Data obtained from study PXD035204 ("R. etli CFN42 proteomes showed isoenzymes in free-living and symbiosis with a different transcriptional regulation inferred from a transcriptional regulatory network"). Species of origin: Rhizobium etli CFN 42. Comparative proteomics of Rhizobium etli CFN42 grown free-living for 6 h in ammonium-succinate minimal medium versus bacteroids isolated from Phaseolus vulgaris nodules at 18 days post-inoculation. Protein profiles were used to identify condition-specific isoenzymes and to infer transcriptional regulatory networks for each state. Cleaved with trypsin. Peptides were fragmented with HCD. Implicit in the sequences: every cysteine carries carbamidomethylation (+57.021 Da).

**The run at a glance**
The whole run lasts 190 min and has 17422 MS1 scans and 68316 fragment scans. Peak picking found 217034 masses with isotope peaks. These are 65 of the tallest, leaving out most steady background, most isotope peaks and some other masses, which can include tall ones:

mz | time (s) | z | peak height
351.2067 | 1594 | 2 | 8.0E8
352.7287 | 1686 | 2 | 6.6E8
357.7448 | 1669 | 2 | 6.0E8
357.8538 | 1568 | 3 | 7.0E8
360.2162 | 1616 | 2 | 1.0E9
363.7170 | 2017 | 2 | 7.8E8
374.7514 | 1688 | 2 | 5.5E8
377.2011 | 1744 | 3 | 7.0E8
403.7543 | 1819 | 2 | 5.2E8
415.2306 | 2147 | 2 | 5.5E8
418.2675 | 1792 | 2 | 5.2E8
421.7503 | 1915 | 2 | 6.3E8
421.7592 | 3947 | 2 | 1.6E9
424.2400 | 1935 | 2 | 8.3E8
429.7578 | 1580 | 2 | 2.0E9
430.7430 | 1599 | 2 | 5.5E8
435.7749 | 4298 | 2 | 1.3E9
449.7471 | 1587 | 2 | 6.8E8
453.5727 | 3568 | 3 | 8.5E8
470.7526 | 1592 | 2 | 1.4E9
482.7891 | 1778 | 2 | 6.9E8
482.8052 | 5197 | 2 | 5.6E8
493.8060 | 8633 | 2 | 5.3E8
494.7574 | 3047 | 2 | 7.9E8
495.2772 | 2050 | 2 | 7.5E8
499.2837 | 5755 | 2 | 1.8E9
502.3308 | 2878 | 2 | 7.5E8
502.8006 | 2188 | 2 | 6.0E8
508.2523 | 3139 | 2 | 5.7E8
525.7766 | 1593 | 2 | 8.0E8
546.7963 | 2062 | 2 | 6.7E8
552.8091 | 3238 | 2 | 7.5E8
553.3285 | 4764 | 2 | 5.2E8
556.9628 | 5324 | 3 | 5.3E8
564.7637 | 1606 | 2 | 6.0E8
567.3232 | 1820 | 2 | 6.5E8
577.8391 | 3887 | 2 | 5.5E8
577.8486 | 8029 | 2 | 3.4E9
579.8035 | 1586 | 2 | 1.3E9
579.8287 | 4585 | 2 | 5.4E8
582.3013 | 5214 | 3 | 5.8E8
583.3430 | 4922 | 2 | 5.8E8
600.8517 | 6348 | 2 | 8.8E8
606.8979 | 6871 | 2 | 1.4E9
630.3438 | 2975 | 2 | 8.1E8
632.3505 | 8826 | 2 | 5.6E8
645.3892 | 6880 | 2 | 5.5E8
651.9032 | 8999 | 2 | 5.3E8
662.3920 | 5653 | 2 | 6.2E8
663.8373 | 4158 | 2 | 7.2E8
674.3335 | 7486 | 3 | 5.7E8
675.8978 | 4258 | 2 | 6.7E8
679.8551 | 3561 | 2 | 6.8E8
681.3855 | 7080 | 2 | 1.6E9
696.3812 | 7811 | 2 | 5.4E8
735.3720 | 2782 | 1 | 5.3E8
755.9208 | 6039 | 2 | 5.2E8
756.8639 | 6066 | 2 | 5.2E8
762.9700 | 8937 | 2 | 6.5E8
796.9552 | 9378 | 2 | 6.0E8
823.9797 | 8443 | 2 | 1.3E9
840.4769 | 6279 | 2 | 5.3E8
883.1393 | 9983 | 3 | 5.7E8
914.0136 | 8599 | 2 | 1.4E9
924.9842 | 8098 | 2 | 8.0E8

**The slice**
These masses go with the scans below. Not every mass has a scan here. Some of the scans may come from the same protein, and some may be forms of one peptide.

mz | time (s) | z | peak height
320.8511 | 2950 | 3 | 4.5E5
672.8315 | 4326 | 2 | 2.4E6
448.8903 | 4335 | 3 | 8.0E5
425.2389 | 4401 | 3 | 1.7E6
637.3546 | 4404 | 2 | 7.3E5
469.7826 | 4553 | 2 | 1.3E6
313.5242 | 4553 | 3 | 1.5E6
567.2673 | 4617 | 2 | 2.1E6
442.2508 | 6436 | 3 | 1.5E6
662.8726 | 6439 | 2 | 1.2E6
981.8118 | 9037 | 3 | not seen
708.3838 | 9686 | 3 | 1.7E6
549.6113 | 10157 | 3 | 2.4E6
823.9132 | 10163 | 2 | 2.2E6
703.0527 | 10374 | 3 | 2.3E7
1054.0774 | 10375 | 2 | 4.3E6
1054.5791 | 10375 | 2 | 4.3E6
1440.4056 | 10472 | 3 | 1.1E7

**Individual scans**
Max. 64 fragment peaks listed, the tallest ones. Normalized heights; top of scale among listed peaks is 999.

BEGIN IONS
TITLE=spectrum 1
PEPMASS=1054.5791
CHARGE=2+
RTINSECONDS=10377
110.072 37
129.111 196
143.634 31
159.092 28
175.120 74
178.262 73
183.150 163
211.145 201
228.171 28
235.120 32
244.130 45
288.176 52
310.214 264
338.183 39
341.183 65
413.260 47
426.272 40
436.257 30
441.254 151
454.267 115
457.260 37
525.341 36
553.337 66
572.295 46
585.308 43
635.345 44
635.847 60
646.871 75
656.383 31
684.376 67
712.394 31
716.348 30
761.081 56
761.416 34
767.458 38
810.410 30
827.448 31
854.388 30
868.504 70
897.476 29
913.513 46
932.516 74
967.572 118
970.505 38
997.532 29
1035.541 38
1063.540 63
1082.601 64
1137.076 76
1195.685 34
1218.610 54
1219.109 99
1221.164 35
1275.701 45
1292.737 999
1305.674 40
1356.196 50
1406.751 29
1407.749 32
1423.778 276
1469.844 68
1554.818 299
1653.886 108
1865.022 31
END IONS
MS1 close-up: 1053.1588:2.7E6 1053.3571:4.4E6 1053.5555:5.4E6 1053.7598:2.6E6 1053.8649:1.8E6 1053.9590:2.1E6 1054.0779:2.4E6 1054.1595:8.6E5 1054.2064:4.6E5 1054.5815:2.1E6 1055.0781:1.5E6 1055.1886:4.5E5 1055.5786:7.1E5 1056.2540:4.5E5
Matches:
* SGVPIVMMPLDVTHQLLTR selected as M+1 [99%]
Source protein: Inosine-uridine preferring nucleoside hydrolase protein (iunH1, Q2KD98)
Fragment ions:
y11: 1292.737
y13: 1554.818
y12: 1423.778
int(VPI): 310.214
int(PI): 211.145
int(PI-CO): 183.150
int(PIVM): 441.254
y8: 967.572
b5: 454.267
y14: 1653.886
y11^2: 646.871
y1: 175.120
y16^2: 932.516
y7: 868.504
b7: 684.376
b6: 553.337
b4: 341.183
y9: 1082.601
int(PIVMM): 572.295
b3: 244.130
y11-NH3: 1275.701
a5: 426.272
int(VTH): 338.183
y6: 767.458
imm. H: 110.072
a6: 525.341
y10: 1195.685
y12-NH3 iso1: 1407.749
y14^2: 827.448
y12^2: 712.394
a7: 656.383
b5-H2O: 436.257
y12-NH3: 1406.751

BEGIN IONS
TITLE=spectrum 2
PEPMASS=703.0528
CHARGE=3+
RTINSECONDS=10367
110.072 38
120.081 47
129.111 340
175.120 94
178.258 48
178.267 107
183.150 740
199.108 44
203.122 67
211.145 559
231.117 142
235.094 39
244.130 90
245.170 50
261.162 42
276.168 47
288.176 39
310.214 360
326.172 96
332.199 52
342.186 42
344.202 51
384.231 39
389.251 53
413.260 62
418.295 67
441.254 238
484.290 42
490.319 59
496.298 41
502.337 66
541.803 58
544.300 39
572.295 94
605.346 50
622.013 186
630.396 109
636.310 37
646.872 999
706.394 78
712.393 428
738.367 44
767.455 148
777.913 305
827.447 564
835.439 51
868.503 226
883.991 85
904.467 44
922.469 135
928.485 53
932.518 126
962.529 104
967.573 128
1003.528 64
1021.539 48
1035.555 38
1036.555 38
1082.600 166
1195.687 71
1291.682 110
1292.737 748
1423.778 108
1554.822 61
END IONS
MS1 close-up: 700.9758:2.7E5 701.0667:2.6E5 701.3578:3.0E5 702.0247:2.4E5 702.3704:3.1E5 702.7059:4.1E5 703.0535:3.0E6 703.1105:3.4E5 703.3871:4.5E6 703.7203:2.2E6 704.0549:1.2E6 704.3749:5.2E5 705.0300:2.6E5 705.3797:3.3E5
Matches:
* SGVPIVMMPLDVTHQLLTR [99%]
Source protein: Inosine-uridine preferring nucleoside hydrolase protein (iunH1, Q2KD98)
Fragment ions:
y11^2: 646.872
y11: 1292.737
int(PI-CO): 183.150
y14^2: 827.447
int(PI): 211.145
y12^2: 712.393
int(VPI): 310.214
y13^2: 777.913
int(PIVM): 441.254
y7: 868.503
y16^3: 622.013
y9: 1082.600
y6: 767.455
int(VM): 231.117
y8: 967.573
y16^2: 932.518
y5: 630.396
y12: 1423.778
int(PLD): 326.172
int(PIVMM): 572.295
y1: 175.120
b3: 244.130
y15^2: 883.991
y10: 1195.687
int(VM-CO): 203.122
y4: 502.337
y13: 1554.822
y9^2: 541.803
y3: 389.251
int(IVM): 344.202
y2: 276.168
y8^2: 484.290
int(MPL): 342.186
y6^2: 384.231
imm. H: 110.072

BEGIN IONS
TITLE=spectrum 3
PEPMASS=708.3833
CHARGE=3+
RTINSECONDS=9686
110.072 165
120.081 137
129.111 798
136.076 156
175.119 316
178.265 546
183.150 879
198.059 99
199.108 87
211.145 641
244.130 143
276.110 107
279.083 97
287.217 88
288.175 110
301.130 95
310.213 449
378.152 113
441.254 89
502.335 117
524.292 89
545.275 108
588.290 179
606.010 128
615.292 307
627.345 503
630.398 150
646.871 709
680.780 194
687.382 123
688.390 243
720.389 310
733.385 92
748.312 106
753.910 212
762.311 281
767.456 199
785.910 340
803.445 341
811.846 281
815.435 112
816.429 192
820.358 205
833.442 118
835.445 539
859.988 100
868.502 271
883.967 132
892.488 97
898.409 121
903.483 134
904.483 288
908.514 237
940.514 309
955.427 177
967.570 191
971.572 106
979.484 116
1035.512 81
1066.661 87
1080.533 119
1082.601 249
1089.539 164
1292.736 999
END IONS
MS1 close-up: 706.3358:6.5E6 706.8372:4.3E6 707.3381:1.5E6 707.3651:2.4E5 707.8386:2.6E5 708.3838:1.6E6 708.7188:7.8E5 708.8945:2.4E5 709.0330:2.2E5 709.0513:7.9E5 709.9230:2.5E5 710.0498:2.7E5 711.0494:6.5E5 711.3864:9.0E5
Relative to scan 2, the neutral mass is about 15.99 Da heavier. Recurring here: scan 2's y4, y5, y6, y7, y8, y9, y11 and y11^2. Shifted by that mass, divided by the ion's charge: scan 2's y12^2 to 720.389, y13^2 to 785.910, y14^2 to 835.445, y16^2 to 940.514, y16^3 to 627.345.
Matches:
* SGVPIVMM[Oxidation]PLDVTHQLLTR [95%]
* SGVPIVM[Oxidation]MPLDVTHQLLTR [5%]
Source protein: Inosine-uridine preferring nucleoside hydrolase protein (iunH1, Q2KD98)
Fragment ions (best match):
y11: 1292.736
y11^2: 646.871
y14^2: 835.445
y16^3: 627.345
int(VPI): 310.213
y14-CH4SO^2: 803.445
y13^2: 785.910
y1: 175.119
y12^2: 720.389
y16^2: 940.514
y7: 868.502
y9: 1082.601
y12-CH4SO^2: 688.390
y16-CH4SO^2: 908.514
y13-CH4SO^2: 753.910
y6: 767.456
y8: 967.570
int(PIVMM[Oxidation]): 588.290
imm. H: 110.072
y5: 630.398
b3: 244.130
y4: 502.335
int(VMM[Oxidation]): 378.152
int(PIVM): 441.254

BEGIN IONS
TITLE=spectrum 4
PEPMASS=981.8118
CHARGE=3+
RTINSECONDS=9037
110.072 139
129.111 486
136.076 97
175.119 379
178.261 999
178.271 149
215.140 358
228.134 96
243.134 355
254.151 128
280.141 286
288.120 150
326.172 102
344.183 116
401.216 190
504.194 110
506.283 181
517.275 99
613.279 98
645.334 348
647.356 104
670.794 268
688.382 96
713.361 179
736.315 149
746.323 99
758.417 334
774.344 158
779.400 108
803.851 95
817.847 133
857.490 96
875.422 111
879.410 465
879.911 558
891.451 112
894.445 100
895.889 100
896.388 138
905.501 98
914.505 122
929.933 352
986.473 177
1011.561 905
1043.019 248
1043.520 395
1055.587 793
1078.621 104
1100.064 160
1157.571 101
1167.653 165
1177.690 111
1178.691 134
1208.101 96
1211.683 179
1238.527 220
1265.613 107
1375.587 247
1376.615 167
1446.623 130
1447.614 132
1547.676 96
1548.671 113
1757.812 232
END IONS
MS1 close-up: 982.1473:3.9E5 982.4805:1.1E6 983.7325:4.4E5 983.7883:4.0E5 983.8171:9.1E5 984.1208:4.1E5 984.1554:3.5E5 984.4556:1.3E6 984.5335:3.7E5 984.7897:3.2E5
Matches:
* LETADTDILITPITAHNDDDEIQAYR [99%]
Source protein: Trehalosemaltose transcriptional regulator protein, LacI family (thuR, Q2JZ84)
Fragment ions:
y15^2 iso1: 879.911
y15^2: 879.410
y18^2 iso1: 1043.520
y1: 175.119
a2: 215.140
b2: 243.134
y16^2: 929.933
y18^2: 1043.019
y11: 1375.587
y15: 1757.812
y10: 1238.527
y17^2: 986.473
y13^2: 774.344
int(TAD): 288.120
imm. H: 110.072
y12 iso1: 1447.614
y12: 1446.623
b3: 344.183
y13 iso1: 1548.671
y6: 779.400
b3-H2O: 326.172
b7: 746.323
b6-H2O: 613.279
imm. Y: 136.076
y13: 1547.676

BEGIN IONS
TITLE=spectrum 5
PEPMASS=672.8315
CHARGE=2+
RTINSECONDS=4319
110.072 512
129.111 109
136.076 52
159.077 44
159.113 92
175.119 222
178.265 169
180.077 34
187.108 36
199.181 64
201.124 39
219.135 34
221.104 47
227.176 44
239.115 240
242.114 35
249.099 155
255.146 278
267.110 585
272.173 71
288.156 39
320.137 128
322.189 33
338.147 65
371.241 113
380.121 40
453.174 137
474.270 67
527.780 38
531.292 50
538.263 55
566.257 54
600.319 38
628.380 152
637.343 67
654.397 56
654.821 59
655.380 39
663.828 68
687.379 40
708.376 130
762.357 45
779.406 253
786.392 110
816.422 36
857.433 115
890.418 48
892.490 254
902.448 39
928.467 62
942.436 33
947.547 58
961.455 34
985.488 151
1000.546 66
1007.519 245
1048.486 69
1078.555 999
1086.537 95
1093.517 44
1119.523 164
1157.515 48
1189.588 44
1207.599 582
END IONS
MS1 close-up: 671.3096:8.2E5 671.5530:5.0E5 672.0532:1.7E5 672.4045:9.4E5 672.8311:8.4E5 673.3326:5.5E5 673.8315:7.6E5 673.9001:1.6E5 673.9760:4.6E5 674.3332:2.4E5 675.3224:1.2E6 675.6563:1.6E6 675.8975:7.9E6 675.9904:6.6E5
Matches:
* HEADLAAYAVER [99%]
Source protein: Cysteine desulfurase (RHE_CH02249, Q2K807)
Fragment ions:
y10: 1078.555
b2: 267.110
y11: 1207.599
imm. H: 110.072
y8: 892.490
y7: 779.406
y9: 1007.519
a2: 239.115
y1: 175.119
b2-H2O: 249.099
b4: 453.174
y6: 708.376
b3-H2O: 320.137
parent-H2O^2: 663.828
y4: 474.270
b3: 338.147
b5: 566.257
imm. Y: 136.076
y11-H2O: 1189.588
b9: 942.436
Probable second peptide in the scan: HIDTASGYDNEEGVGEGIR, 3+, precursor 673.64. Ions: y5 531.292, b5 538.263, y7 687.379, y8 816.422

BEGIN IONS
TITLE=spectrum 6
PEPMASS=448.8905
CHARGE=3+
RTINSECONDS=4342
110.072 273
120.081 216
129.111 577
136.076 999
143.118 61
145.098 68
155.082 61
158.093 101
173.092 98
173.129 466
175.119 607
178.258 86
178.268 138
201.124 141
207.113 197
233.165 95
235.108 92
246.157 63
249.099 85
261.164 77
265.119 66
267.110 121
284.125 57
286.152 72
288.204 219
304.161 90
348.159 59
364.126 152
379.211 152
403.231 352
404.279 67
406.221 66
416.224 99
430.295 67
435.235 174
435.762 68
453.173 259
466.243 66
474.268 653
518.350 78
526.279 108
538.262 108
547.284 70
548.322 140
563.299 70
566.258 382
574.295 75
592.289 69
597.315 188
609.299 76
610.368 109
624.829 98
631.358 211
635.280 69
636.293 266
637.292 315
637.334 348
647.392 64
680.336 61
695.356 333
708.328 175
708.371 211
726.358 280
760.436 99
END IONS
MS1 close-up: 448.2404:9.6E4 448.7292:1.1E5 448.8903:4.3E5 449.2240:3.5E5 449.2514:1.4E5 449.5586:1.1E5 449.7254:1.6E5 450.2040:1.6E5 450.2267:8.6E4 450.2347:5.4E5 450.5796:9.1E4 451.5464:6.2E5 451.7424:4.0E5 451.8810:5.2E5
Same neutral mass as scan 5, at another charge and at about the same time. Recurring here: that scan's b2, b4, b5, y1, y4 and y6.
Matches:
* HEADLAAYAVER [99%]
Source protein: Cysteine desulfurase (RHE_CH02249, Q2K807)
Fragment ions:
imm. Y: 136.076
y4: 474.268
y1: 175.119
b5: 566.258
y3: 403.231
y5: 637.334
b6: 637.292
imm. H: 110.072
b4: 453.173
y6: 708.371
int(AY-CO): 207.113
b7: 708.328
b2: 267.110
a5: 538.262
y1-NH3: 158.093
int(AY): 235.108
y2: 304.161
b2-H2O: 249.099
a6: 609.299
y2-H2O: 286.152
a7: 680.336

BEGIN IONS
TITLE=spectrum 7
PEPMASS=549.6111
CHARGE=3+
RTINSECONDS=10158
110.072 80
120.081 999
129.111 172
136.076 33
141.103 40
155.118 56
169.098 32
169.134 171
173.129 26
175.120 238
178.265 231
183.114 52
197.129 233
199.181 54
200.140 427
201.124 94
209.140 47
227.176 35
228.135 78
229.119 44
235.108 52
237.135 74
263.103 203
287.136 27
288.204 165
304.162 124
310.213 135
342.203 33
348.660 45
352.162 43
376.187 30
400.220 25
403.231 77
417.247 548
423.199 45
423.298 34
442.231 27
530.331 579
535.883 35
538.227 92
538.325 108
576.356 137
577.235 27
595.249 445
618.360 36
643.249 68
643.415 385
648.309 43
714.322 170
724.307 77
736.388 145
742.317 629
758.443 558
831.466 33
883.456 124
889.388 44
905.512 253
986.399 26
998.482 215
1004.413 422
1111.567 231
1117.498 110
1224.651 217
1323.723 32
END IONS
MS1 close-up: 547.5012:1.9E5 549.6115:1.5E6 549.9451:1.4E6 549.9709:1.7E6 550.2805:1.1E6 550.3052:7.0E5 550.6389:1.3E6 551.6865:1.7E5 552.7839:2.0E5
Matches:
* HVDADGFFDLLIER [99%]
Source protein: Inosine-uridine preferring nucleoside hydrolase protein (iunH1, Q2KD98)
Fragment ions:
imm. F: 120.081
b7: 742.317
y4: 530.331
y6: 758.443
y3: 417.247
b6: 595.249
b9: 1004.413
y5: 643.415
y7: 905.512
y1: 175.120
int(FD): 263.103
a7: 714.322
y2: 304.162
b10: 1117.498
int(DL-CO): 201.124
b5: 538.227
imm. H: 110.072
b7-H2O: 724.307
b2: 237.135
int(LL-CO): 199.181
int(FD-CO): 235.108
a2: 209.140
b4: 423.199
b8: 889.388
int(DL): 229.119
b3: 352.162
int(LL): 227.176
int(DLL): 342.203
int(FDL): 376.187
b6-H2O: 577.235
y2-NH3: 287.136
b9-H2O: 986.399
y3-NH3: 400.220

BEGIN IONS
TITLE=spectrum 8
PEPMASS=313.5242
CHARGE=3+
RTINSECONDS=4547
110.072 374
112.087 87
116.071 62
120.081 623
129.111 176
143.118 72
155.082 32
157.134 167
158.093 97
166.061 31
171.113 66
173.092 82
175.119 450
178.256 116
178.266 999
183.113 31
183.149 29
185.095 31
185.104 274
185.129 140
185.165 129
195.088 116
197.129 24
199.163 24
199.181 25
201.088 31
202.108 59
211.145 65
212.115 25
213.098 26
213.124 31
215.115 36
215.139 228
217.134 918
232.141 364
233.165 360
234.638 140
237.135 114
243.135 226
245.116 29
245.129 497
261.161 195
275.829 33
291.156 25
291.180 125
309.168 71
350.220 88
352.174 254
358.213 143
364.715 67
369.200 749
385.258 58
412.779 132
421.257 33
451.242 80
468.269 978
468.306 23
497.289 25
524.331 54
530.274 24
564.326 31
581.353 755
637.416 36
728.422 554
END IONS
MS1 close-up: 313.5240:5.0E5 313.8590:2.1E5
Matches:
* LPFLVHGR [99%]
Source protein: Trehalosemaltose transcriptional regulator protein, LacI family (thuR, Q2JZ84)
Fragment ions:
y4: 468.269
int(PF-CO): 217.134
y5: 581.353
y3: 369.200
imm. F: 120.081
y6: 728.422
int(PF): 245.129
y1: 175.119
imm. H: 110.072
y2: 232.141
int(FL-CO): 233.165
y3^2: 185.104
y3-NH3: 352.174
int(FL): 261.161
b3: 358.213
y4^2: 234.638
y5^2: 291.180
int(HG): 195.088
int(VH): 237.135
y1-NH3: 158.093
int(LVH): 350.220
imm. R-NH3: 112.087
y4-NH3: 451.242
y6^2: 364.715
b2: 211.145
y2-NH3: 215.115
y7^3: 275.829
y5-NH3: 564.326
a2: 183.149
int(FLVH): 497.289

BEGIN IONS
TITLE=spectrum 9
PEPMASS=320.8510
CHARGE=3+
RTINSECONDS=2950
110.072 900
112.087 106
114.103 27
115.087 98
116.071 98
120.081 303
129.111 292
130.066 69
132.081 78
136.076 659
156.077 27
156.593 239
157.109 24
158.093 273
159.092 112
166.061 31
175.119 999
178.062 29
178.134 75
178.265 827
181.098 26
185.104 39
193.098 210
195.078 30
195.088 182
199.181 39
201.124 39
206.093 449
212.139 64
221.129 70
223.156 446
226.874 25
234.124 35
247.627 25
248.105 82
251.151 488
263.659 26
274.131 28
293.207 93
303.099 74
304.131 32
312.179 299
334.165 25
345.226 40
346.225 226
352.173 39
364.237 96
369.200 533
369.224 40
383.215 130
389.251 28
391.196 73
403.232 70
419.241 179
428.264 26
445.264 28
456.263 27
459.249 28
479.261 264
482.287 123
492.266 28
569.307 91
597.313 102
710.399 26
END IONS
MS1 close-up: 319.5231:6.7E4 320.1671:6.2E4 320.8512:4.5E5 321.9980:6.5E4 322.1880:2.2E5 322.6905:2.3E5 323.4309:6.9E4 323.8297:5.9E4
Matches:
* HLLDLGHR [99%]
Source protein: Trehalosemaltose transcriptional regulator protein, LacI family (thuR, Q2JZ84)
Fragment ions:
y1: 175.119
imm. H: 110.072
y3: 369.200
b2: 251.151
a2: 223.156
y2: 312.179
y1-NH3: 158.093
b4: 479.261
y2^2: 156.593
b3-H2O: 346.225
int(GH): 195.088
y4: 482.287
imm. R-NH3: 112.087
y5: 597.313
b3: 364.237
y3-NH3: 352.173
y3^2: 185.104
y6: 710.399
y1-H2O: 157.109

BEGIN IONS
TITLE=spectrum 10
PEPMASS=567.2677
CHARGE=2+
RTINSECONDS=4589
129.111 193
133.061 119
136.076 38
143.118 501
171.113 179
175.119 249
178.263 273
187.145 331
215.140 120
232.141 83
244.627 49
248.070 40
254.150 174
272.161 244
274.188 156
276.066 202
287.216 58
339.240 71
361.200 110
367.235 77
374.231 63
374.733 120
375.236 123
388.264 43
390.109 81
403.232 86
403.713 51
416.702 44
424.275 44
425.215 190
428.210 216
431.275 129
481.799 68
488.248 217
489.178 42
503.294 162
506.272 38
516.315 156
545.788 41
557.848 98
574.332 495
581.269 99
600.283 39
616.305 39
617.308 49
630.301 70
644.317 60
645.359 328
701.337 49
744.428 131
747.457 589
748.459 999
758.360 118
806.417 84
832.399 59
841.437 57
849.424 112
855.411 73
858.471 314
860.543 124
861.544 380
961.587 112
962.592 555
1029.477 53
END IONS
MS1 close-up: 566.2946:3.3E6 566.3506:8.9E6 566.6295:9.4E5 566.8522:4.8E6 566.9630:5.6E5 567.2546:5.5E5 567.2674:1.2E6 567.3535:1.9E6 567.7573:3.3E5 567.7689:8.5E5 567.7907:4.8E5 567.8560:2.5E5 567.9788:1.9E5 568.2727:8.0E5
Matches:
* DCNVEIEVR [99%]
Source protein: Inosine-uridine preferring nucleoside hydrolase protein (iunH1, Q2KD98)
Fragment ions:
y5: 645.359
y7: 858.471
y1: 175.119
b2: 276.066
y2: 274.188
y4: 516.315
y6: 744.428
y3: 403.232
b3: 390.109
y7-NH3: 841.437
b4: 489.178
a2: 248.070

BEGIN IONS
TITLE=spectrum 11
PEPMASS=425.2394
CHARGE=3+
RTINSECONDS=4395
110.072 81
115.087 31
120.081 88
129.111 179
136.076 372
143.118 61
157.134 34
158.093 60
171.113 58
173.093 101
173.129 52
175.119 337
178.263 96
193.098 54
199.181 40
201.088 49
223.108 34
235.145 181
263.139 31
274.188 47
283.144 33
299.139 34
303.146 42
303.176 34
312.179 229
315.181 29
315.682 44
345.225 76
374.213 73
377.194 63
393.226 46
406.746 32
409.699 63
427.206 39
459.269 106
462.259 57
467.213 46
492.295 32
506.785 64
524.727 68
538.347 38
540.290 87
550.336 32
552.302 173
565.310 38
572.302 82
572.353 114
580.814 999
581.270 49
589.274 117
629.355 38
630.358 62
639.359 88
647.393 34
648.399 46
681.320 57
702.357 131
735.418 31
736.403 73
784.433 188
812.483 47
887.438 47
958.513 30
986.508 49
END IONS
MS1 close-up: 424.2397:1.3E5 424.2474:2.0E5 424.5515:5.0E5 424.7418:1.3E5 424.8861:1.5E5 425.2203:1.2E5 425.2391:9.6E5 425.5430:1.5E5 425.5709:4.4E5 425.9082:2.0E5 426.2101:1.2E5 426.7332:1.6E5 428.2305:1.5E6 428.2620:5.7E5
Matches:
* LGYRPDINAVR [99%]
Source protein: Trehalosemaltose transcriptional regulator protein, LacI family (thuR, Q2JZ84)
Fragment ions:
y10^2: 580.814
imm. Y: 136.076
y1: 175.119
y7: 784.433
y9^2: 552.302
b6: 702.357
y5: 572.353
y4: 459.269
y10-NH3^2: 572.302
y3: 345.225
int(GYR): 377.194
a2: 143.118
y1-NH3: 158.093
b2: 171.113
y8-NH3^2: 462.259
y2: 274.188

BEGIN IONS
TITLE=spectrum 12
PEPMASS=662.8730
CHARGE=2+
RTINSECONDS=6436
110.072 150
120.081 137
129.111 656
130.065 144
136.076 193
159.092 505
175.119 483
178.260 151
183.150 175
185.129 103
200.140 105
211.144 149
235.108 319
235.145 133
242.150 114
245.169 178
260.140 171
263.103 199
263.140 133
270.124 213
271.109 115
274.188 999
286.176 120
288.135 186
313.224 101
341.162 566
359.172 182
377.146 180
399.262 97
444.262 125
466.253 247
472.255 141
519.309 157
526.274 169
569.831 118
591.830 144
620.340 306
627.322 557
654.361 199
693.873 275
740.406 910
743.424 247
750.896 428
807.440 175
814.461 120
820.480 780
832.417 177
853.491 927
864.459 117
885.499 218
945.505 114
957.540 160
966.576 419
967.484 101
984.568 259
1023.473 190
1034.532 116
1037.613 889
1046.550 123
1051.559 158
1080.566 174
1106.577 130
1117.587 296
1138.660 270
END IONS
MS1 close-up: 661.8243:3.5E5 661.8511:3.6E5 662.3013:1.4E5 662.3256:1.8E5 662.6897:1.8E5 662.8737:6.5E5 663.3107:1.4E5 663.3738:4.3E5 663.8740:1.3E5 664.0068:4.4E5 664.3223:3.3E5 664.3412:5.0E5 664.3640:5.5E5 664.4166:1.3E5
Matches:
* WTALLITHDVR [99%]
Source protein: Nitrate/sulfonate/bicarbonate ABC transporter, ATP-binding protein (RHE_CH03865, Q2K3H5)
Fragment ions:
y2: 274.188
y7: 853.491
y6: 740.406
y9: 1037.613
b3-H2O: 341.162
y5: 627.322
imm. W: 159.092
y1: 175.119
y8: 966.576
y10: 1138.660
b2-H2O: 270.124
parent-NH3^2: 654.361
b2: 288.135
b3: 359.172
a2: 260.140
y4: 526.274
b9: 1051.559
y9^2: 519.309
imm. H: 110.072
b4: 472.255
a4: 444.262
int(TAL): 286.176
y10^2: 569.831
int(AL): 185.129
int(TALL): 399.262

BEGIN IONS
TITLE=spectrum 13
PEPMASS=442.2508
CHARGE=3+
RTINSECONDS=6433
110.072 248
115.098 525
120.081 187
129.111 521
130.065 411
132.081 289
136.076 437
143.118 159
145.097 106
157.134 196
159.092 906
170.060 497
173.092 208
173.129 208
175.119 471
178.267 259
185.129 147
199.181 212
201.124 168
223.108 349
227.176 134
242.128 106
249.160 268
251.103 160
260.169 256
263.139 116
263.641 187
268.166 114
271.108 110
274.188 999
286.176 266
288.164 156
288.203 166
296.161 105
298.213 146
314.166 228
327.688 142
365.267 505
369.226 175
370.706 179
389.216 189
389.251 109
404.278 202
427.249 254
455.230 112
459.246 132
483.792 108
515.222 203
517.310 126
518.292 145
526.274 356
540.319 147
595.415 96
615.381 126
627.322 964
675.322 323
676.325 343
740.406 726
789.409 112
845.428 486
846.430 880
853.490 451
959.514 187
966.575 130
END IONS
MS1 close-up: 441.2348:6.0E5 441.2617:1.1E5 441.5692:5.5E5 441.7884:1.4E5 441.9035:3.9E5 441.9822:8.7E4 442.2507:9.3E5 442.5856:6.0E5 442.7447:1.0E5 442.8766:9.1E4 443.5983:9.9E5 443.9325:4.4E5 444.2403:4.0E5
The same neutral mass as scan 12, in a different charge state and at about the same time. The peaks in common include scan 12's y1, y2, y4, y5, y6, y7 and y8.
Matches:
* WTALLITHDVR [99%]
Source protein: Nitrate/sulfonate/bicarbonate ABC transporter, ATP-binding protein (RHE_CH03865, Q2K3H5)
Fragment ions:
y2: 274.188
y5: 627.322
imm. W: 159.092
y6: 740.406
y1: 175.119
y7: 853.490
y4: 526.274
int(TAL): 286.176
y7^2: 427.249
imm. H: 110.072
y5^2: 314.166
y3: 389.216
y4^2: 263.641
y6^2: 370.706
int(ALL): 298.213
y8: 966.575
int(TAL-H2O): 268.166
y8^2: 483.792

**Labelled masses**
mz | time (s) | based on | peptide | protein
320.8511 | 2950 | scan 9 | HLLDLGHR | thuR
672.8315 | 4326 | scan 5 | HEADLAAYAVER | Cysteine desulfurase (Q2K807)
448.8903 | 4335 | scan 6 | HEADLAAYAVER | Cysteine desulfurase (Q2K807)
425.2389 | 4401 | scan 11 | LGYRPDINAVR | thuR
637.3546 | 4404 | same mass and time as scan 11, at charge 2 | LGYRPDINAVR | thuR
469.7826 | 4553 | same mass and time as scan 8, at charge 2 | LPFLVHGR | thuR
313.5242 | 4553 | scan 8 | LPFLVHGR | thuR
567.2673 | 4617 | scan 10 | DCNVEIEVR | iunH1
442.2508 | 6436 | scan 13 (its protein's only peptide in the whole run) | WTALLITHDVR | Nitrate/sulfonate/bicarbonate ABC transporter, ATP-binding protein (Q2K3H5) (rests on one peptide)
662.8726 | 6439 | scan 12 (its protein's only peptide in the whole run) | WTALLITHDVR | Nitrate/sulfonate/bicarbonate ABC transporter, ATP-binding protein (Q2K3H5) (rests on one peptide)
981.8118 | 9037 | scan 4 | LETADTDILITPITAHNDDDEIQAYR | thuR
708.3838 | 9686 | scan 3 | SGVPIVMM[Oxidation]PLDVTHQLLTR (site uncertain) | iunH1
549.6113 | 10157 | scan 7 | HVDADGFFDLLIER | iunH1
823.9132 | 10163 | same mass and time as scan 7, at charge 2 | HVDADGFFDLLIER | iunH1
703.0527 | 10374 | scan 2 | SGVPIVMMPLDVTHQLLTR | iunH1
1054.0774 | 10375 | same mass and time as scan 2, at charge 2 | SGVPIVMMPLDVTHQLLTR | iunH1
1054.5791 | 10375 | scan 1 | SGVPIVMMPLDVTHQLLTR selected as M+1 | iunH1
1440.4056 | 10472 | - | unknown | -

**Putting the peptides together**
- Scans 1, 2, 3, 7 and 10: 3 peptides of Inosine-uridine preferring nucleoside hydrolase protein (iunH1, Q2KD98). These scans cover residues 185-203, 262-270 and 297-310 of its 314 residues.
- Scans 4, 8, 9 and 11: 4 peptides of Trehalosemaltose transcriptional regulator protein, LacI family (thuR, Q2JZ84). These scans cover residues 42-52, 84-109, 140-147 and 171-178 of its 337 residues.